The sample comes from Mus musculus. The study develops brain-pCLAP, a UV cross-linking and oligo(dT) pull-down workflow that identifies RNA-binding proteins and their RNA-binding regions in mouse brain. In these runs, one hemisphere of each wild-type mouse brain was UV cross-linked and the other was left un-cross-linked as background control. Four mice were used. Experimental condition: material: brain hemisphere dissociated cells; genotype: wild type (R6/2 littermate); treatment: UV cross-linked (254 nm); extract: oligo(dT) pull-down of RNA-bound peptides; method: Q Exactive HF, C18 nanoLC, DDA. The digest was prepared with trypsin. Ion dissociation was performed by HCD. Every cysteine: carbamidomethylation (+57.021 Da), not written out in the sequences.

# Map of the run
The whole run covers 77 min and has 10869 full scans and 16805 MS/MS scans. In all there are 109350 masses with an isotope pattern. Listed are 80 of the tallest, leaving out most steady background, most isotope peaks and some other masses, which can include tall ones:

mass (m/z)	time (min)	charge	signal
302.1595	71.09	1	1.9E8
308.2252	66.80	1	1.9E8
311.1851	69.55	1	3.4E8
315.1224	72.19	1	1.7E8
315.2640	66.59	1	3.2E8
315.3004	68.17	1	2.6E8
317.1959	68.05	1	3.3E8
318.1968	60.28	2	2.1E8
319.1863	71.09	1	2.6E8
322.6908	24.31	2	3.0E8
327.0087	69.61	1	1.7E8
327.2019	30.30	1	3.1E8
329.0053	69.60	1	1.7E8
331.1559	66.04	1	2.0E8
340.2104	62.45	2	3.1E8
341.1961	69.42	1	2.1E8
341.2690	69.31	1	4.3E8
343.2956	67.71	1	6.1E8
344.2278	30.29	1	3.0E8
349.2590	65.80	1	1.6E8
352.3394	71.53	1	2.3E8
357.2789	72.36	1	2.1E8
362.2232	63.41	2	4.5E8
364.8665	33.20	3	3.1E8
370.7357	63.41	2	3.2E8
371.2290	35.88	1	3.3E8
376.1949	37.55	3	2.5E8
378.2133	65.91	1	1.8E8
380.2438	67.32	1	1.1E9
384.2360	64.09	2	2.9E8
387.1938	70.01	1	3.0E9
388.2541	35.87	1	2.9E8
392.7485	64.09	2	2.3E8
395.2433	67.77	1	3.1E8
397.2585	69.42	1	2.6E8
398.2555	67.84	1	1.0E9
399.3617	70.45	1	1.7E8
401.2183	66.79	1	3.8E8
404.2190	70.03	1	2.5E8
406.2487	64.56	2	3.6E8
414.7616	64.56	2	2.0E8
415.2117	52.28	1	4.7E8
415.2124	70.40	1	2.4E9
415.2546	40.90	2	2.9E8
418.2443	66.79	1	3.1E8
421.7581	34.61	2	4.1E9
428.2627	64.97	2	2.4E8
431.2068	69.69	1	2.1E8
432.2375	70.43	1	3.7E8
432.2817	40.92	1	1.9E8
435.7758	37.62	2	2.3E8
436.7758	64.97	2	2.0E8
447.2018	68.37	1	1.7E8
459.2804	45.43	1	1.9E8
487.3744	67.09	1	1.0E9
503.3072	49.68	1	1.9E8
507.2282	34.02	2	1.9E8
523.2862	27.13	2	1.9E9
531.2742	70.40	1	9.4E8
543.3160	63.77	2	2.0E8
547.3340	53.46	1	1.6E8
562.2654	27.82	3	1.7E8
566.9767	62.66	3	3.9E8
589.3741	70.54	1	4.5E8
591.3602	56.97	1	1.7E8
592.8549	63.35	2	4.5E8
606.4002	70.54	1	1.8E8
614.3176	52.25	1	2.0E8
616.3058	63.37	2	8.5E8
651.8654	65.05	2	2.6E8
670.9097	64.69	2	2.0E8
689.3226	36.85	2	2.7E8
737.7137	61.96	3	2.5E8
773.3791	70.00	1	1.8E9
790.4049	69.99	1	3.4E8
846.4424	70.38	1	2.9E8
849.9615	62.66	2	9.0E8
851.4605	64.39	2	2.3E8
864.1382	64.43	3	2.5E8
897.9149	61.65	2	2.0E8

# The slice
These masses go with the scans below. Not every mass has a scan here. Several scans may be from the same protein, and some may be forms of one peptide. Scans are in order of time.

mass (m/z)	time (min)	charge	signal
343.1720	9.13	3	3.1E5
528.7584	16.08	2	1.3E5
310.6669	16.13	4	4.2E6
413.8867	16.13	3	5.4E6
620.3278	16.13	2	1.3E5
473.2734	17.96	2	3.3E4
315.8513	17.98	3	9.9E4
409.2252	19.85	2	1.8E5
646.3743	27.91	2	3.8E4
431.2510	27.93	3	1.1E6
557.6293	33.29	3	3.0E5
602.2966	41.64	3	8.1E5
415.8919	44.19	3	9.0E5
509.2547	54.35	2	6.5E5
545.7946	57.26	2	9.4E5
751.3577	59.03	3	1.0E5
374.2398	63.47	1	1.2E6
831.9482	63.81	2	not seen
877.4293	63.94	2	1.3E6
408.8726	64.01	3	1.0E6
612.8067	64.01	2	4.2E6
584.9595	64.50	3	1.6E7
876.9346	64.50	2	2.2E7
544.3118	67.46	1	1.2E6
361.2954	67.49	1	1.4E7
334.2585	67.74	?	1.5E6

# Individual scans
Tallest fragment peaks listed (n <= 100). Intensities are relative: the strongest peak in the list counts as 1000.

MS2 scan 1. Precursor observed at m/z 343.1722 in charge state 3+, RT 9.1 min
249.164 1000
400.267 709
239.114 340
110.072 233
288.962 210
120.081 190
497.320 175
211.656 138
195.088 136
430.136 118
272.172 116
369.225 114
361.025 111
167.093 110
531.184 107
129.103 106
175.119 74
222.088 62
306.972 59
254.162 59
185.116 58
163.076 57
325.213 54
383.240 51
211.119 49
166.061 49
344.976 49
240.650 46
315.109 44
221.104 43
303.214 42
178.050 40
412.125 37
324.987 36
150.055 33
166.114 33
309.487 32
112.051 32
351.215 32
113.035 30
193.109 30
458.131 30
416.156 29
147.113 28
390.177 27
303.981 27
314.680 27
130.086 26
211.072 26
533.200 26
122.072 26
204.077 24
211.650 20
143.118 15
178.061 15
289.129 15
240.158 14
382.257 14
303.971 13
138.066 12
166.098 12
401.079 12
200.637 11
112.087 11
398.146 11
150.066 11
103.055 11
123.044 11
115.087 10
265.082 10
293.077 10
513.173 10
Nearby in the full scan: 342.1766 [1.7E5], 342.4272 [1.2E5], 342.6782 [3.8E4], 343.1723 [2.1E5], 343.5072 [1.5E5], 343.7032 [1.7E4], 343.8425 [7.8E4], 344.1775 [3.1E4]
Annotated peaks: [(112.087, "imm R-NH3"), (175.119, "y1"), (185.116, "y3++"), (240.650, "y4-NH3++"), (249.164, "y4++"), (254.162, "y2-H2O"), (272.172, "y2"), (351.215, "y3-H2O"), (369.225, "y3"), (398.146, "b3-H2O"), (416.156, "b3"), (497.320, "y4"), (513.173, "b4-H2O"), (531.184, "b4")]
Proposed peptide: DWNDKPPR, 95%

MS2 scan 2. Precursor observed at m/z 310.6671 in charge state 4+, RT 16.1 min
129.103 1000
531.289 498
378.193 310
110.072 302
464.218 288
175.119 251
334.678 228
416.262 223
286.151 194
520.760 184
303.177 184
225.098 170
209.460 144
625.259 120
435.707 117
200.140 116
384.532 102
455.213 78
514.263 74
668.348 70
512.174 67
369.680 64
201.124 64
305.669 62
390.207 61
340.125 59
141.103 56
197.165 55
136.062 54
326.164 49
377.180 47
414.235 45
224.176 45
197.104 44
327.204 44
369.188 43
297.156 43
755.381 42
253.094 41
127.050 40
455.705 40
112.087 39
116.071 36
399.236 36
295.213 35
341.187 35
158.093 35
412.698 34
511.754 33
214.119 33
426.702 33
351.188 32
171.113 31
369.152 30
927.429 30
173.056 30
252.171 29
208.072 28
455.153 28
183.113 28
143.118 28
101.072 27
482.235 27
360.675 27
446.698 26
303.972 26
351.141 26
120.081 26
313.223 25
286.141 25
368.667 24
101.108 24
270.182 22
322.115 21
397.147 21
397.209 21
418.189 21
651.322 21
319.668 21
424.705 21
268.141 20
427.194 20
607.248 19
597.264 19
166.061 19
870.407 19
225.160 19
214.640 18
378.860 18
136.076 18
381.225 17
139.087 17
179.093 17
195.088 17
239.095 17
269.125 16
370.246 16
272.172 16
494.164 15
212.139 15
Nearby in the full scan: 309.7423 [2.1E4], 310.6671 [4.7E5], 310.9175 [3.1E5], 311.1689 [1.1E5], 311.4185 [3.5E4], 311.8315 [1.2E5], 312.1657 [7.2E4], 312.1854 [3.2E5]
Annotated peaks: [(101.072, "imm Q"), (101.108, "imm K"), (110.072, "imm H"), (112.087, "imm R-NH3"), (143.118, "int(LG-CO)"), (158.093, "y1-NH3"), (171.113, "int(LG)"), (173.056, "int(GD)"), (175.119, "y1"), (183.113, "b2-NH3"), (197.104, "int(SH-CO)"), (200.140, "b2"), (225.098, "int(SH)"), (253.094, "int(HD)"), (286.141, "int(LGD)"), (286.151, "y2-NH3"), (295.213, "b3-H2O"), (303.177, "y2"), (313.223, "b3"), (322.115, "int(DSH-H2O)"), (326.164, "y5-NH3++"), (334.678, "y5++"), (340.125, "int(DSH)"), (369.188, "y6-H2O++"), (369.680, "y6-NH3++"), (370.246, "b4"), (378.193, "y6++"), (390.207, "y10+++"), (397.147, "int(GDSH)"), (399.236, "y3-NH3"), (412.698, "b8++"), (414.235, "int(KLGD)"), (416.262, "y3"), (426.702, "y7-H2O++"), (427.194, "y7-NH3++"), (435.707, "y7++"), (455.153, "int(DSHD)"), (455.213, "y8-H2O++"), (455.705, "y8-NH3++"), (464.218, "y8++"), (511.754, "y9-H2O++"), (514.263, "y4-NH3"), (520.760, "y9++"), (531.289, "y4"), (651.322, "y5-NH3"), (668.348, "y5"), (755.381, "y6"), (870.407, "y7"), (927.429, "y8")]
Proposed peptide: AKLGDSHDLQR, 99%

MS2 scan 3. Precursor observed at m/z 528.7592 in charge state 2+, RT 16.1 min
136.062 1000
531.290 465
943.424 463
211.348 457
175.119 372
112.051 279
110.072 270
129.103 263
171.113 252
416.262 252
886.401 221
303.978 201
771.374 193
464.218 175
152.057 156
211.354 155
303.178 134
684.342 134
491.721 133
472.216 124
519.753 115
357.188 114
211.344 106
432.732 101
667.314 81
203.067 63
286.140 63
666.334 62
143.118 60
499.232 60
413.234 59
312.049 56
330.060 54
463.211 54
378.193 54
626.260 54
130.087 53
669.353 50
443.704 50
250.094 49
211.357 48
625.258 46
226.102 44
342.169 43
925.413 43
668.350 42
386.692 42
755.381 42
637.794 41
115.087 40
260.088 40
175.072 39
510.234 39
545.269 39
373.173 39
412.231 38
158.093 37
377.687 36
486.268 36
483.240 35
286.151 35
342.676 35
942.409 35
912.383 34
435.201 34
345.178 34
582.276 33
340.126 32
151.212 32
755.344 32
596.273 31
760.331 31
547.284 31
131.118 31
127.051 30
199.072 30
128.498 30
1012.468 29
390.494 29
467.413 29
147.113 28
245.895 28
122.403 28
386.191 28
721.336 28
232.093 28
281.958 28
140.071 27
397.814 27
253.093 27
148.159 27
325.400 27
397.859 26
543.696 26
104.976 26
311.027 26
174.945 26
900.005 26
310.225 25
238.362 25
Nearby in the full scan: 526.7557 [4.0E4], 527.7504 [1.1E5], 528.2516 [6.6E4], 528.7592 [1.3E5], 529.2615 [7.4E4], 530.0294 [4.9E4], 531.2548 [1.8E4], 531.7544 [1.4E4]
Compared with scan 2, the neutral mass is about 183.14 Da lighter. Recurring here: scan 2's y1, y2, y3 and y4.
Annotated peaks: [(110.072, "imm H"), (143.118, "a2"), (158.093, "y1-NH3"), (171.113, "b2"), (175.119, "y1"), (260.088, "int(GDS)"), (286.140, "b3"), (286.151, "y2-NH3"), (303.178, "y2"), (342.676, "y5++"), (345.178, "a4"), (373.173, "b4"), (386.191, "y6++"), (416.262, "y3"), (443.704, "y7++"), (463.211, "y8-H2O++"), (472.216, "y8++"), (510.234, "int(H[Oxidation]DLQ)"), (519.753, "p-H2O++"), (531.290, "y4"), (666.334, "y5-H2O"), (667.314, "y5-NH3"), (684.342, "y5"), (771.374, "y6"), (886.401, "y7"), (925.413, "y8-H2O"), (943.424, "y8")]
Proposed peptide: LGDSH[Oxidation]DLQR, 75%

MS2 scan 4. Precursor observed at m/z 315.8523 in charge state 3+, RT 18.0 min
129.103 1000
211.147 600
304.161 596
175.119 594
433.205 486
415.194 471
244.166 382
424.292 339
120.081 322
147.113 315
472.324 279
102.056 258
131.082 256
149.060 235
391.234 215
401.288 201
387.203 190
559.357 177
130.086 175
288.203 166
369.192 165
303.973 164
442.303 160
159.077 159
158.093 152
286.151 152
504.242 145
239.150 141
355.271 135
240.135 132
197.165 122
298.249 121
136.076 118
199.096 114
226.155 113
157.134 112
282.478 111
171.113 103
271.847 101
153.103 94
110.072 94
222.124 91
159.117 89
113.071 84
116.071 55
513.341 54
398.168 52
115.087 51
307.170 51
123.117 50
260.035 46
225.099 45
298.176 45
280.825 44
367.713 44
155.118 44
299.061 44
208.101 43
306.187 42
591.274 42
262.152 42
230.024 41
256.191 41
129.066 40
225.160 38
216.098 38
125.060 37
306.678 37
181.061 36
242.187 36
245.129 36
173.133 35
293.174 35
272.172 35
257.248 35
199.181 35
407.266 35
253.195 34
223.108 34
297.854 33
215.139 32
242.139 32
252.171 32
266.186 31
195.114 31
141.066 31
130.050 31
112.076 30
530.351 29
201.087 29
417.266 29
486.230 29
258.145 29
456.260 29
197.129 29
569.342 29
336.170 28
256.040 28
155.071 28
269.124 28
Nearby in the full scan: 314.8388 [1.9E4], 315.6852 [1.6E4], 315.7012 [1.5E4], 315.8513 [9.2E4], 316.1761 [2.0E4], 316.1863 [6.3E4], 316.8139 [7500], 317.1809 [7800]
Annotated peaks: [(102.056, "imm E"), (158.093, "y1-NH3"), (175.119, "y1"), (208.101, "y3-H2O++"), (225.160, "b2-NH3"), (242.187, "b2"), (286.151, "y2-H2O"), (304.161, "y2"), (355.271, "b3"), (415.194, "y3-H2O"), (424.292, "b4-H2O"), (433.205, "y3"), (442.303, "b4"), (486.230, "y4-H2O"), (504.242, "y4"), (513.341, "b5"), (591.274, "y5")]
Proposed peptide: KLLSAEER, 99%

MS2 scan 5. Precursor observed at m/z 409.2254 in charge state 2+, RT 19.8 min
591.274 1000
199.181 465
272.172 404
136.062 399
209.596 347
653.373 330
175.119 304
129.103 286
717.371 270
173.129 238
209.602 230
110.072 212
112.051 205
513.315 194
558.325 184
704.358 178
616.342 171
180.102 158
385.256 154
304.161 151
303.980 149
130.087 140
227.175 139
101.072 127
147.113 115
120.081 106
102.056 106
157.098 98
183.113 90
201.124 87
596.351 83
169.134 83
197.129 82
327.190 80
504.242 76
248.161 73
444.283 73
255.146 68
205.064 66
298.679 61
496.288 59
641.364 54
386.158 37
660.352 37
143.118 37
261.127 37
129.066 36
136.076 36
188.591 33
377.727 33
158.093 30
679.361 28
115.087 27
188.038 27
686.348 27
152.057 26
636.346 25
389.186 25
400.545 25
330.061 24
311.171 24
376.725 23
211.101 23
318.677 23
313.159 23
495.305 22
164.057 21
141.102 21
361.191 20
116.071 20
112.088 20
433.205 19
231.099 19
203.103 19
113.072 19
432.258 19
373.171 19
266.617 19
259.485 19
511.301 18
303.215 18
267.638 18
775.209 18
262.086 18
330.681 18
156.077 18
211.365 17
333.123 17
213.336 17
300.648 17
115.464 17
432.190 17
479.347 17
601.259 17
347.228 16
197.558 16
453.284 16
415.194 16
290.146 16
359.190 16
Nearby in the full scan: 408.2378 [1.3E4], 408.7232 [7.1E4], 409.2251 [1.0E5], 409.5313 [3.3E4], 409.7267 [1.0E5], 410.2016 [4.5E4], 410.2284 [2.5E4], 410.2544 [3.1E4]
Against scan 4, this peptide measures about 128.10 Da lighter. Recurring here: scan 4's y1, y2, y3, y4 and y5. Moved by the same mass: that scan's b3 to 227.175 (b2 here).
Annotated peaks: [(102.056, "imm E"), (112.088, "imm R-NH3"), (158.093, "y1-NH3"), (175.119, "y1"), (199.181, "a2"), (227.175, "b2"), (304.161, "y2"), (415.194, "y3-H2O"), (433.205, "y3"), (504.242, "y4"), (591.274, "y5"), (686.348, "y6-H2O"), (704.358, "y6")]
Proposed peptide: LLSAEER, 98%
Probable second peptide in the scan: VGM[Oxidation]QIPR, 2+, precursor 408.73. Ions: b2 157.098, y2 272.172, y3 385.256, b4 432.190, y4 513.315, y5 660.352, y6 717.371

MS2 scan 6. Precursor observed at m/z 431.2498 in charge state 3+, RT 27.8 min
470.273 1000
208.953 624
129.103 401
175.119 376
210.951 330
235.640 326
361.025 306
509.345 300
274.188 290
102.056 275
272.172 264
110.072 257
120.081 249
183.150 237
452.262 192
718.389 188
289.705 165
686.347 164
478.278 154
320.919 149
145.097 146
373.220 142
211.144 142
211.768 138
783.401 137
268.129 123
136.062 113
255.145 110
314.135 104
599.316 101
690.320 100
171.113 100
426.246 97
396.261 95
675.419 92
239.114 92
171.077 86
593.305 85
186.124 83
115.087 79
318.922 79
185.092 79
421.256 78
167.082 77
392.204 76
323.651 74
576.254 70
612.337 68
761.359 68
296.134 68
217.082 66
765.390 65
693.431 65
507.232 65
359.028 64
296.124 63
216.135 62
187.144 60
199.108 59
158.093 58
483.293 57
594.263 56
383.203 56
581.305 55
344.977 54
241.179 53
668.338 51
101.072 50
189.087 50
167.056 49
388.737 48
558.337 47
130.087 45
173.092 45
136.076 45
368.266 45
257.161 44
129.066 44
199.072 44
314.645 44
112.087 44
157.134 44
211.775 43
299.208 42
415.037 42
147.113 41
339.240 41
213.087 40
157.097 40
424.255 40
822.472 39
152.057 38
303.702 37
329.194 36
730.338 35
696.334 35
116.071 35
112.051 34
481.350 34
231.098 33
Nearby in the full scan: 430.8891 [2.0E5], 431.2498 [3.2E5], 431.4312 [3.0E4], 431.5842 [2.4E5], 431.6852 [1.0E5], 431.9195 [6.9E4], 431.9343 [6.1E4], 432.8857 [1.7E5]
Annotated peaks: [(102.056, "imm E"), (112.087, "imm R-NH3"), (158.093, "y1-NH3"), (171.113, "b2"), (175.119, "y1"), (235.640, "y4++"), (255.145, "y2-NH3"), (272.172, "y2"), (296.124, "int(PSE-H2O)"), (299.208, "b3"), (303.702, "b6++"), (314.135, "int(PSE)"), (339.240, "int(KPI)"), (368.266, "a4"), (373.220, "y3"), (392.204, "y7++"), (396.261, "b4"), (452.262, "y4-H2O"), (470.273, "y4"), (481.350, "a5"), (509.345, "b5"), (581.305, "y5-H2O"), (599.316, "y5"), (668.338, "y6-H2O"), (675.419, "b7-H2O"), (686.347, "y6"), (693.431, "b7"), (765.390, "y7-H2O"), (783.401, "y7"), (822.472, "b8")]
Proposed peptide: LGKPIPSEPTPR, 99%

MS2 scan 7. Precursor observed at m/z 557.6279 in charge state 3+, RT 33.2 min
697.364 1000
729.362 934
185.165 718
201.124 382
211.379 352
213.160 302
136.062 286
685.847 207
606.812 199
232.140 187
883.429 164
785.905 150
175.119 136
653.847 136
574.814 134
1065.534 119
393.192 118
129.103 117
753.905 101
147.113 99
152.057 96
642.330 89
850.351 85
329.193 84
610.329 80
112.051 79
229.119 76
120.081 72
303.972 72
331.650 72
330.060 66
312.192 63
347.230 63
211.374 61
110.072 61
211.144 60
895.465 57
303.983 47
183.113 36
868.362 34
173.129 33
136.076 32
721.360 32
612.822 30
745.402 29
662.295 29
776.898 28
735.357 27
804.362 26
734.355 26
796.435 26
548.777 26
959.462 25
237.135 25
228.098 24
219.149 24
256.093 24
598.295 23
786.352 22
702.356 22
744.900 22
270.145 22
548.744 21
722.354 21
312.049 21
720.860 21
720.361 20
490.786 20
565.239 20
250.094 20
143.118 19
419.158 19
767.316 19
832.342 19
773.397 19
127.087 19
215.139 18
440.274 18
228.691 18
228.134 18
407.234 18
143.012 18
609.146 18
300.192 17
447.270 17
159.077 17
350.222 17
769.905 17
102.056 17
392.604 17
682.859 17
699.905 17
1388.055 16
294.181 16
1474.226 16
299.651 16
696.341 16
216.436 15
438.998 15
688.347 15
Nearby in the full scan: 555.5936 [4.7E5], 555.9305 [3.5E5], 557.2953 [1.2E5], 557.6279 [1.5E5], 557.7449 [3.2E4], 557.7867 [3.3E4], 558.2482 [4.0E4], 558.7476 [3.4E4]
Annotated peaks: [(175.119, "y1"), (185.165, "a2"), (213.160, "b2"), (299.651, "y6-CH4SO++"), (300.192, "b3"), (329.193, "y3-CH4SO"), (331.650, "y6++"), (393.192, "y3"), (565.239, "y5"), (574.814, "y11-CH4SO++"), (598.295, "y11-NH3++"), (606.812, "y11++"), (610.329, "y12-CH4SO++"), (642.330, "y12++"), (653.847, "y13-CH4SO++"), (662.295, "y6"), (685.847, "y13++"), (697.364, "y14-CH4SO++"), (720.361, "y14-H2O++"), (720.860, "y14-H2O++ M+1"), (721.360, "y14-H2O++ M+2"), (729.362, "y14++"), (753.905, "y15-CH4SO++"), (776.898, "y15-H2O++"), (785.905, "y15++"), (895.465, "y9-CH4SO"), (959.462, "y9")]
Proposed peptide: VLSSAPRPLSPGDAM[Oxidation]R via the M+1 peak, 98%

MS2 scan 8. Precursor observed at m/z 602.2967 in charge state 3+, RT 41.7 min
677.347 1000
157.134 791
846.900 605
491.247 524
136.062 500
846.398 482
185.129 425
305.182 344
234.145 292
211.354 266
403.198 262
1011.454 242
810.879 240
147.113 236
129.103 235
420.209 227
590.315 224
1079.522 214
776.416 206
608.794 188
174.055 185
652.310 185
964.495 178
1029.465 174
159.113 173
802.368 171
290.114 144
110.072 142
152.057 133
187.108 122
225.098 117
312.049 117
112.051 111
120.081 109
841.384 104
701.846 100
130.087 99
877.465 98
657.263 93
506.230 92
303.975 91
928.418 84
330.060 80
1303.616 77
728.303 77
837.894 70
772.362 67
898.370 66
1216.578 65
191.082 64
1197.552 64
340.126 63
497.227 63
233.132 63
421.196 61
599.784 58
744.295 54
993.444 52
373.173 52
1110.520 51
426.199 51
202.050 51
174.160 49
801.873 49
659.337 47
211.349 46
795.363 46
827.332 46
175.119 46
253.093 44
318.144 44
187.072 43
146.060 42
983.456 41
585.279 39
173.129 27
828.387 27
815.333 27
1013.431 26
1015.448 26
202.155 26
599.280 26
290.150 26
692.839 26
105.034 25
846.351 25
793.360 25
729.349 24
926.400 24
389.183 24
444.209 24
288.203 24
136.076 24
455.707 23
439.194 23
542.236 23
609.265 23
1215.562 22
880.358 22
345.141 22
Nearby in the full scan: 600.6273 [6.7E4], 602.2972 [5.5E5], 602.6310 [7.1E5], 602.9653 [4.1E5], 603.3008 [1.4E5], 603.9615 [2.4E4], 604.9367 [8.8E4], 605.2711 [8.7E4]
Annotated peaks: [(110.072, "imm H"), (129.103, "y1-H2O"), (130.087, "y1-NH3"), (147.113, "y1"), (157.134, "a2"), (159.113, "int(VS-CO)"), (185.129, "b2"), (187.072, "int(AD)"), (187.108, "int(VS)"), (225.098, "int(SH)"), (234.145, "y2"), (253.093, "int(HD)"), (290.114, "int(AW[Dioxidation])"), (290.150, "int(W[Dioxidation]V-CO)"), (305.182, "y3"), (318.144, "int(W[Dioxidation]V)"), (340.126, "int(SHD)"), (345.141, "int(ADAS)"), (373.173, "int(SVAD)"), (389.183, "int(AW[Dioxidation]V)"), (403.198, "b3"), (420.209, "y4"), (421.196, "b7++"), (439.194, "int(VSHD)"), (455.707, "b8-H2O++"), (491.247, "y5"), (506.230, "b9-H2O++"), (542.236, "int(W[Dioxidation]VSH)"), (590.315, "y6"), (599.280, "b11-H2O++"), (599.784, "y12-H2O++"), (608.794, "y12++"), (652.310, "y13++"), (659.337, "y7-H2O"), (677.347, "y7"), (692.839, "y14-H2O++"), (701.846, "y14++"), (776.416, "y8"), (801.873, "y15-H2O++"), (802.368, "y15-NH3++"), (810.879, "y15++"), (841.384, "b7"), (846.398, "y16++"), (846.900, "y16++ M+1"), (877.465, "y9"), (928.418, "b8"), (964.495, "y10"), (1011.454, "b9-H2O"), (1029.465, "b9"), (1079.522, "y11"), (1110.520, "b10-H2O"), (1197.552, "b11-H2O"), (1215.562, "b11"), (1216.578, "y12"), (1303.616, "y13")]
Proposed peptide: LAW[Dioxidation]VSHDSTVSVADASK, 90%

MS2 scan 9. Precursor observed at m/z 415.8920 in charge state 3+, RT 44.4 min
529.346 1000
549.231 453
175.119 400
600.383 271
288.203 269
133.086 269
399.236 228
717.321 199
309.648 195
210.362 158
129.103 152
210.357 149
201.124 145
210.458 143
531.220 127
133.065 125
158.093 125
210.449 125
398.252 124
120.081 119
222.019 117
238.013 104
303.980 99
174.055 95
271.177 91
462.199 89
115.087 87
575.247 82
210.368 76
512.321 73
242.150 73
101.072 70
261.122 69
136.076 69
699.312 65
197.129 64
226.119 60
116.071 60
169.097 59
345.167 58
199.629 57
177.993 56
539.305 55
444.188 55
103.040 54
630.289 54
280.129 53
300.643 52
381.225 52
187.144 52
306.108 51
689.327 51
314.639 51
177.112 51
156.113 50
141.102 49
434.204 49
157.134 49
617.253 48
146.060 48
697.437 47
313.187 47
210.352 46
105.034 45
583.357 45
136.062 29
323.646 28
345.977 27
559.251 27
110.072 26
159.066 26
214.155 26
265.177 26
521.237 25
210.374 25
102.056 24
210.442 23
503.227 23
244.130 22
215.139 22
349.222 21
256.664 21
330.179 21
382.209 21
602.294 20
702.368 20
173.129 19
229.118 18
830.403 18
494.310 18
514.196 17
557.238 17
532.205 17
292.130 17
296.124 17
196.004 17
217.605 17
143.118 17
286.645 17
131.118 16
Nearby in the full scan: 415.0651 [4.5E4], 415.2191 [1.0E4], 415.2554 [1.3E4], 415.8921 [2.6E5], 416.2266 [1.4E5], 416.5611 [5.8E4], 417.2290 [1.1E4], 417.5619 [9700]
Annotated peaks: [(101.072, "imm Q"), (141.102, "int(PA-CO)"), (158.093, "y1-NH3"), (169.097, "int(PA)"), (175.119, "y1"), (214.155, "int(LQ-CO)"), (226.119, "b2-H2O"), (242.150, "int(LQ)"), (244.130, "b2"), (256.664, "y4-NH3++"), (265.177, "y4++"), (271.177, "y2-NH3"), (288.203, "y2"), (306.108, "int(W[Dioxidation]S)"), (313.187, "int(ALQ)"), (314.639, "b5-H2O++"), (323.646, "b5++"), (349.222, "y6++"), (398.252, "y3-H2O"), (399.236, "y3-NH3"), (434.204, "a3"), (444.188, "b3-H2O"), (462.199, "b3"), (512.321, "y4-NH3"), (521.237, "a4"), (529.346, "y4"), (531.220, "b4-H2O"), (532.205, "b4-NH3"), (549.231, "b4"), (583.357, "y5-NH3"), (600.383, "y5"), (689.327, "a6"), (697.437, "y6"), (699.312, "b6-H2O"), (717.321, "b6"), (830.403, "b7")]
Proposed peptide: DKW[Dioxidation]SPALQIR, 90%

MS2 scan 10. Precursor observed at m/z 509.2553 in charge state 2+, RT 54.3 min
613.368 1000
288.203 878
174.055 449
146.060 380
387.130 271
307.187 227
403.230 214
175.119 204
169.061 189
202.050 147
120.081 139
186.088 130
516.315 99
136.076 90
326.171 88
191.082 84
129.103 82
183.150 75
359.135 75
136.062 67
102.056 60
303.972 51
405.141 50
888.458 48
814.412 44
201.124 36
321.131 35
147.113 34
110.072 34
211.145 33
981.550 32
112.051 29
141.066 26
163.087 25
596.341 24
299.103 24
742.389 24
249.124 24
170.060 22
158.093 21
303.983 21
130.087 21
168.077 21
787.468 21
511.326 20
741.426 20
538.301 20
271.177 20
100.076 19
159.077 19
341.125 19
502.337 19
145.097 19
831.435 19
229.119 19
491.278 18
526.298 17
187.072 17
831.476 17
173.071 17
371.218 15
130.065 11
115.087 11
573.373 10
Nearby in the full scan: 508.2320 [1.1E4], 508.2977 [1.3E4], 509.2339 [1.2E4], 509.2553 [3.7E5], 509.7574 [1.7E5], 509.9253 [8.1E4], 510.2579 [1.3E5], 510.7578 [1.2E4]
Annotated peaks: [(102.056, "a1"), (158.093, "y1-NH3"), (159.077, "a2"), (169.061, "b2-H2O"), (175.119, "y1"), (183.150, "int(PL-CO)"), (187.072, "b2"), (201.124, "int(LD-CO)"), (211.145, "int(PL)"), (229.119, "int(LD)"), (271.177, "y2-NH3"), (288.203, "y2"), (307.187, "y5++"), (326.171, "int(PLD)"), (387.130, "b3-H2O"), (403.230, "y3"), (405.141, "b3"), (516.315, "y4"), (596.341, "y5-NH3"), (613.368, "y5"), (814.412, "y6-NH3"), (831.435, "y6"), (888.458, "y7")]
Proposed peptide: EGW[Dioxidation]PLDIR, 90%

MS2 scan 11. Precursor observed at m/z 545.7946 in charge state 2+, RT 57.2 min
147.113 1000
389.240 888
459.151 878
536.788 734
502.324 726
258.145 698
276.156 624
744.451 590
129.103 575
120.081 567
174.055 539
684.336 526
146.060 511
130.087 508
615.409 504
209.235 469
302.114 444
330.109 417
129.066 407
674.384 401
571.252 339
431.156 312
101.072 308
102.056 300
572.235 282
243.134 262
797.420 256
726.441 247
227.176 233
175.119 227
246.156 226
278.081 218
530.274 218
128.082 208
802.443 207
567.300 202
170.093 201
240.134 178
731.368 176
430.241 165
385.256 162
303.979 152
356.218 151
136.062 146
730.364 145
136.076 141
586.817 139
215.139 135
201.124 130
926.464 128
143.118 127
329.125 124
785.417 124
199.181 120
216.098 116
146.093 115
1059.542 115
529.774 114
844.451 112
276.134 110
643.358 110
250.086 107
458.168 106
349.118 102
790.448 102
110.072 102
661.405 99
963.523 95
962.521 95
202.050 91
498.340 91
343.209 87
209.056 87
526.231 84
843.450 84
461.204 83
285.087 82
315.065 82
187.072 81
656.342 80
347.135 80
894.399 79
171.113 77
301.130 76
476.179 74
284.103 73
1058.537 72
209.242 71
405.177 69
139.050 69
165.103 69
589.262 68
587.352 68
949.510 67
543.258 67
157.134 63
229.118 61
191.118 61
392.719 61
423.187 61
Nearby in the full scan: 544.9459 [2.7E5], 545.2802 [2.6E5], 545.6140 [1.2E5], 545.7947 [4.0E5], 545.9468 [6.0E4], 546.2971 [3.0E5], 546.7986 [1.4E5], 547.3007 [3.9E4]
Annotated peaks: [(101.072, "a1"), (102.056, "imm E"), (129.103, "y1-H2O"), (130.087, "y1-NH3"), (147.113, "y1"), (199.181, "int(LL-CO)"), (215.139, "int(EL-CO)"), (227.176, "int(LL)"), (243.134, "int(EL)"), (258.145, "y2-H2O"), (276.156, "y2"), (329.125, "b2-H2O"), (330.109, "b2-NH3"), (347.135, "b2"), (356.218, "int(ELL)"), (389.240, "y3"), (458.168, "b3-H2O"), (459.151, "b3-NH3"), (461.204, "int(W[Dioxidation]EL)"), (476.179, "b3"), (502.324, "y4"), (536.788, "p-H2O++"), (571.252, "b4-H2O"), (572.235, "b4-NH3"), (589.262, "b4"), (615.409, "y5"), (684.336, "b5-H2O"), (726.441, "y6-H2O"), (744.451, "y6"), (797.420, "b6-H2O"), (926.464, "b7-H2O"), (962.521, "y7"), (963.523, "y7 M+1")]
Proposed peptide: QW[Dioxidation]ELLLEK, 90%

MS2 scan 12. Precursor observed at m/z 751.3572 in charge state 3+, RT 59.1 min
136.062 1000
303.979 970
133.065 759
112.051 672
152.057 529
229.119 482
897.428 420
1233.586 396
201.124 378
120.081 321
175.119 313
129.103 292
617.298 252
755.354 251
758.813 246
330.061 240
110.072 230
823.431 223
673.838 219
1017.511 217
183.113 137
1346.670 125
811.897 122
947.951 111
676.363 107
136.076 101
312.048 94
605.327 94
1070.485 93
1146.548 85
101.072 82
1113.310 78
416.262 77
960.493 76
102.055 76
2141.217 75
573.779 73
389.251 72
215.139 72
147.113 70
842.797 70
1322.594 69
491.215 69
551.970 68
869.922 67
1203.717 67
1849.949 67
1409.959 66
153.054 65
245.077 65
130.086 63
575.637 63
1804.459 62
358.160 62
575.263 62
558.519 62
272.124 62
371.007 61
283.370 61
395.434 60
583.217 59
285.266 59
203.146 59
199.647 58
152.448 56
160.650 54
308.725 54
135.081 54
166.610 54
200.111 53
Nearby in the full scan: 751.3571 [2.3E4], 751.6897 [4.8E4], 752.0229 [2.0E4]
Annotated peaks: [(102.055, "imm E"), (110.072, "imm H"), (120.081, "imm F"), (175.119, "y1"), (201.124, "a2"), (229.119, "b2"), (358.160, "b3"), (389.251, "y3"), (573.779, "y10++"), (605.327, "y5"), (617.298, "y11++"), (673.838, "y12++"), (676.363, "y6"), (755.354, "y13++"), (811.897, "y14++"), (823.431, "y7"), (897.428, "y16++"), (947.951, "y17++"), (960.493, "y8"), (1017.511, "y9"), (1146.548, "y10"), (1233.586, "y11"), (1346.670, "y12")]
Proposed peptide: LDETGNLM[Dioxidation]ISEGHFASETIR, 90%

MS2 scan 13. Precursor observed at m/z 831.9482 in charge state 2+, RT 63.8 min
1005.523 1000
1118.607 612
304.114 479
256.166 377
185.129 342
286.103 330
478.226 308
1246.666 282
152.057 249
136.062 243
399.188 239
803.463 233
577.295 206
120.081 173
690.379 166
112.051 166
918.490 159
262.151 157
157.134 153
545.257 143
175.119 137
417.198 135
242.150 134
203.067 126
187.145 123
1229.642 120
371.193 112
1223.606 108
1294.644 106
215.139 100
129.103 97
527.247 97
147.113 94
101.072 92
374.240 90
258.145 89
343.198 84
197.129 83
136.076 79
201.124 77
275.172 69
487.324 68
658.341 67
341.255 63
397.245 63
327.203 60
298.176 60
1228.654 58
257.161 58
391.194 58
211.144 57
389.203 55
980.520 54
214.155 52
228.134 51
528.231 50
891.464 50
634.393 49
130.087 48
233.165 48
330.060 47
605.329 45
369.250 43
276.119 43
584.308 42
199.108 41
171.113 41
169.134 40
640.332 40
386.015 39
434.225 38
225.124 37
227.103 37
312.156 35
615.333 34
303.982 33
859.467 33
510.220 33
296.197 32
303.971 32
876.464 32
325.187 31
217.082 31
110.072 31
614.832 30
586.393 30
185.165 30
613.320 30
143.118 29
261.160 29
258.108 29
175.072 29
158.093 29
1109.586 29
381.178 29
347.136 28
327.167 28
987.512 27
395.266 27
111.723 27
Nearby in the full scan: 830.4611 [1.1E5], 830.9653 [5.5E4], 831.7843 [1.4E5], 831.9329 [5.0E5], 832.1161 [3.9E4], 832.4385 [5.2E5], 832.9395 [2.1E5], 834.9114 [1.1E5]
Annotated peaks: [(101.072, "imm Q"), (120.081, "imm F"), (129.103, "y1-H2O"), (130.087, "y1-NH3"), (147.113, "y1"), (157.134, "a2"), (185.129, "b2"), (256.166, "b3"), (257.161, "y2-H2O"), (258.145, "y2-NH3"), (275.172, "y2"), (341.255, "a4"), (369.250, "b4"), (374.240, "y3"), (487.324, "y4"), (634.393, "y5"), (980.520, "y7"), (1223.606, "y9"), (1294.644, "y10")]
Proposed peptide: LAALADQW[Dioxidation]QFLVQK, 90%

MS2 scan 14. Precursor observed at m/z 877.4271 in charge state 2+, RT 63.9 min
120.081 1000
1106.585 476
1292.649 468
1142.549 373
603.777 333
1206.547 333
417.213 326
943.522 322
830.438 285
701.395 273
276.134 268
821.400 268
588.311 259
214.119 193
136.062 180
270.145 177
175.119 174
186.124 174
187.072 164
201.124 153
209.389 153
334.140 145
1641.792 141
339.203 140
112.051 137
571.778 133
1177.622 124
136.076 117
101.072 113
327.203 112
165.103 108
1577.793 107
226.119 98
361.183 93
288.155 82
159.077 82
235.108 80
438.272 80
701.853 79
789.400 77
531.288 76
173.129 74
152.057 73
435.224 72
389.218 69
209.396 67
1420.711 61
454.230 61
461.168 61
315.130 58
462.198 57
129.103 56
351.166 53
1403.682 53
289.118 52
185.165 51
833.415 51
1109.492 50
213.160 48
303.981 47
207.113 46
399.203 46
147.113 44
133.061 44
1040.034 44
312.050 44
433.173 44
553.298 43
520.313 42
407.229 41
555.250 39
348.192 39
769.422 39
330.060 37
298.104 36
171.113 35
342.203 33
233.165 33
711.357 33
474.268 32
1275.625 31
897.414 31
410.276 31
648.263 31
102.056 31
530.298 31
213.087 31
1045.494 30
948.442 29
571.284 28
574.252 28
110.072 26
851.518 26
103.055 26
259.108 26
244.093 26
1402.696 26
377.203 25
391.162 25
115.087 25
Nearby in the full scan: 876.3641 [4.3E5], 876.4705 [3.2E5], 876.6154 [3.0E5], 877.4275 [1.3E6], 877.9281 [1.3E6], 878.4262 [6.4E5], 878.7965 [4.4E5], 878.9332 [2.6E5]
Annotated peaks: [(101.072, "imm Q"), (102.056, "imm E"), (120.081, "imm F"), (136.076, "imm Y"), (159.077, "a2"), (171.113, "int(LG)"), (175.119, "y1"), (187.072, "b2"), (207.113, "int(AY-CO)"), (235.108, "int(AY)"), (244.093, "int(QN[Deamidated])"), (276.134, "int(FQ)"), (315.130, "int(QN[Deamidated]A)"), (334.140, "b3"), (348.192, "int(AYL)"), (361.183, "y3"), (391.162, "int(FQN[Deamidated])"), (462.198, "b4"), (474.268, "y4"), (531.288, "y5"), (571.284, "y6-NH3"), (588.311, "y6"), (648.263, "b6"), (701.395, "y7"), (701.853, "y13-H2O++"), (830.438, "y8"), (943.522, "y9"), (1106.585, "y10"), (1177.622, "y11"), (1275.625, "y12-NH3"), (1292.649, "y12"), (1402.696, "y13-H2O"), (1403.682, "y13-NH3"), (1420.711, "y13")]
Proposed peptide: DAFQN[Deamidated]AYLELGGLGER, 99%

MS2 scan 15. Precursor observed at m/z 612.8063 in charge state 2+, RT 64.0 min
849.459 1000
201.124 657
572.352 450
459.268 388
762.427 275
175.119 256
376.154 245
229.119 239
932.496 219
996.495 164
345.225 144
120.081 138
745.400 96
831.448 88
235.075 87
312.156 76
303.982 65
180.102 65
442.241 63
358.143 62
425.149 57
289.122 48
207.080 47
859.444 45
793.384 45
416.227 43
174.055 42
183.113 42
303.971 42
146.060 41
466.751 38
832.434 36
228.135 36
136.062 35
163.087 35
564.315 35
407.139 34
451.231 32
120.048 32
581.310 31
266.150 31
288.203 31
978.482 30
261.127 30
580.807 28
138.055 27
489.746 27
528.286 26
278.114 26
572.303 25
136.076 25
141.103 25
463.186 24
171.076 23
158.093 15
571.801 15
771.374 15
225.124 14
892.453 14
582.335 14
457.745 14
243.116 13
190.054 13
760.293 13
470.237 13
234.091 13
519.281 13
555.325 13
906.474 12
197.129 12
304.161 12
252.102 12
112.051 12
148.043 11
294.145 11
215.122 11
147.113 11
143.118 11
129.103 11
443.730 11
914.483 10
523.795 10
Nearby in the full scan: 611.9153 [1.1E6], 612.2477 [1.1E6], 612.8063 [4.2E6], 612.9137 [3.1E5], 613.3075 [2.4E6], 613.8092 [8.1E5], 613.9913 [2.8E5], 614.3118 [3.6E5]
Annotated peaks: [(158.093, "y1-NH3"), (175.119, "y1"), (201.124, "a2"), (207.080, "int(M[Oxidation]S-CO)"), (228.135, "int(IN)"), (229.119, "b2"), (235.075, "int(M[Oxidation]S)"), (261.127, "int(LM[Oxidation])"), (278.114, "int(SW[Trp->Kynurenin])"), (288.203, "y2"), (312.156, "b3-CH4SO"), (345.225, "y3"), (358.143, "b3-H2O"), (376.154, "b3"), (407.139, "int(M[Oxidation]SW[Trp->Kynurenin]-H2O)"), (416.227, "y7-H2O++"), (425.149, "int(M[Oxidation]SW[Trp->Kynurenin])"), (442.241, "y4-NH3"), (459.268, "y4"), (463.186, "b4"), (489.746, "y8-H2O++"), (555.325, "y5-NH3"), (572.352, "y5"), (580.807, "p-CH4SO++"), (581.310, "p-CH4SO++ M+1"), (745.400, "y6-NH3"), (762.427, "y6"), (831.448, "y7-H2O"), (832.434, "y7-NH3"), (849.459, "y7"), (932.496, "y8-CH4SO"), (978.482, "y8-H2O"), (996.495, "y8")]
Proposed peptide: DLM[Oxidation]SW[Trp->Kynurenin]INGIR, 90%

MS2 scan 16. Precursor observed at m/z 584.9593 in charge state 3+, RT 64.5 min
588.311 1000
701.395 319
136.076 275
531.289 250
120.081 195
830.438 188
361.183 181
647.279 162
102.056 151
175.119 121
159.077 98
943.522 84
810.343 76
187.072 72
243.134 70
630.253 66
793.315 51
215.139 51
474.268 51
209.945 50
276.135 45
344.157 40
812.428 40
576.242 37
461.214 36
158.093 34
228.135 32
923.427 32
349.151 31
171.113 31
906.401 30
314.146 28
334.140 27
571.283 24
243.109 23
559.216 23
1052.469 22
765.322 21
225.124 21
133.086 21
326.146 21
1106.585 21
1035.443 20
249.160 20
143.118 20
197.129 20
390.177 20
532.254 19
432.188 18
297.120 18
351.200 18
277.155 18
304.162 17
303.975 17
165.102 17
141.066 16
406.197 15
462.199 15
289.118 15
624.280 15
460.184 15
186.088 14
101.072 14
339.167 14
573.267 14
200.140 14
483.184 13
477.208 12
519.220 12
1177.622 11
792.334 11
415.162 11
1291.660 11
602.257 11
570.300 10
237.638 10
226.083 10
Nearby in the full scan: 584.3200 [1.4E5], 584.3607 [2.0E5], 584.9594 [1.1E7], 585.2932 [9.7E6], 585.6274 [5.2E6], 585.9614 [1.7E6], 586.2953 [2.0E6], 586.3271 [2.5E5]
Relative to scan 14, the neutral mass is about 0.98 Da lighter. The peaks in common include that scan's y4, y5, y6, y7, y8, y9, y10 and y11. Moved by the same mass: scan 14's b6 to 647.279, y12 to 1291.660.
Annotated peaks: [(101.072, "imm Q"), (102.056, "imm E"), (120.081, "imm F"), (136.076, "imm Y"), (143.118, "int(LG-CO)"), (158.093, "y1-NH3"), (159.077, "a2"), (171.113, "int(LG)"), (175.119, "y1"), (186.088, "int(NA)"), (187.072, "b2"), (215.139, "int(LE-CO)"), (225.124, "int(LE-H2O)"), (228.135, "int(LGG)"), (237.638, "y4++"), (243.109, "int(QN)"), (243.134, "int(LE)"), (249.160, "int(YL-CO)"), (276.135, "int(FQ)"), (277.155, "int(YL)"), (304.162, "y2"), (314.146, "int(QNA)"), (334.140, "b3"), (344.157, "y3-NH3"), (349.151, "int(NAY)"), (351.200, "y7++"), (361.183, "y3"), (390.177, "int(FQN)"), (406.197, "int(YLE)"), (461.214, "int(AFQN)"), (462.199, "b4"), (474.268, "y4"), (477.208, "int(QNAY)"), (531.289, "y5"), (559.216, "b5-NH3"), (570.300, "y6-H2O"), (571.283, "y6-NH3"), (576.242, "b5"), (588.311, "y6"), (630.253, "b6-NH3"), (647.279, "b6"), (701.395, "y7"), (792.334, "b7-H2O"), (793.315, "b7-NH3"), (810.343, "b7"), (812.428, "y8-H2O"), (830.438, "y8"), (906.401, "b8-NH3"), (923.427, "b8"), (943.522, "y9"), (1035.443, "b9-NH3"), (1052.469, "b9"), (1106.585, "y10"), (1177.622, "y11"), (1291.660, "y12")]
Proposed peptide: DAFQNAYLELGGLGER, 99%

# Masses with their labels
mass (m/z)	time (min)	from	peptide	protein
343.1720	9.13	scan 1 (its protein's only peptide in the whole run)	DWNDKPPR	Fat2 (rests on one peptide)
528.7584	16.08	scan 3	LGDSH[Oxidation]DLQR (uncertain)	Sptan1, if the peptide is right
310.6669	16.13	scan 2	AKLGDSHDLQR	Sptan1
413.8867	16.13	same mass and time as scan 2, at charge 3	AKLGDSHDLQR	Sptan1
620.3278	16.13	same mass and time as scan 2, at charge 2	AKLGDSHDLQR	Sptan1
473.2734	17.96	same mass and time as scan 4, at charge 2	KLLSAEER	Septin5
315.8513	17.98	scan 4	KLLSAEER	Septin5
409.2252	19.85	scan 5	LLSAEER	Septin5 (or a close relative)
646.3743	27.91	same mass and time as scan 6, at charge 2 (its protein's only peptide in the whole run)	LGKPIPSEPTPR	Zfr2 (rests on one peptide)
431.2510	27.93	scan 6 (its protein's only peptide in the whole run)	LGKPIPSEPTPR	Zfr2 (rests on one peptide)
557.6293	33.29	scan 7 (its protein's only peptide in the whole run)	VLSSAPRPLSPGDAM[Oxidation]R via the M+1 peak	Zfr2 (rests on one peptide)
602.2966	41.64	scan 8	LAW[Dioxidation]VSHDSTVSVADASK	Arpc1a
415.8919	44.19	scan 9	DKW[Dioxidation]SPALQIR	Ube2n
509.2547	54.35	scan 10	EGW[Dioxidation]PLDIR	Aco2
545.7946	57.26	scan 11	QW[Dioxidation]ELLLEK	Sptan1
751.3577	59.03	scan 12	LDETGNLM[Dioxidation]ISEGHFASETIR	Sptan1
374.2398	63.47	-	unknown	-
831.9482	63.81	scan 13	LAALADQW[Dioxidation]QFLVQK	Sptan1
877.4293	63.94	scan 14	DAFQN[Deamidated]AYLELGGLGER	Atp1a1
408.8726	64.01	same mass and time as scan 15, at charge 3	DLM[Oxidation]SW[Trp->Kynurenin]INGIR	Sptan1
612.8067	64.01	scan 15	DLM[Oxidation]SW[Trp->Kynurenin]INGIR	Sptan1
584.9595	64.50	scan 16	DAFQNAYLELGGLGER	Atp1a1
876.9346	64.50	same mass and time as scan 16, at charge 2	DAFQNAYLELGGLGER	Atp1a1
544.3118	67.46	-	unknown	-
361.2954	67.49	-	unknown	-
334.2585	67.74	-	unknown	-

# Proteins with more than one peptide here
- Scans 2, 11, 12, 13 and 15: 5 peptides of Spectrin alpha chain, non-erythrocytic 1 (Sptan1, P16546). These scans cover residues 102-121, 130-137, 1333-1343, 1350-1359 and 1633-1646 of its 2472 residues. Scan 3 may belong here too.
- Scans 4 and 5: 2 peptides of Septin-5 (Septin5, Q9Z2Q6). These scans cover residues 74-81 of its 369 residues. 1 of the peptides could also come from a close relative.
- Scans 6 and 7: 2 peptides of Zinc finger RNA binding protein 2 (Zfr2, E9Q5M4). These scans cover residues 286-297 and 753-768 of its 874 residues.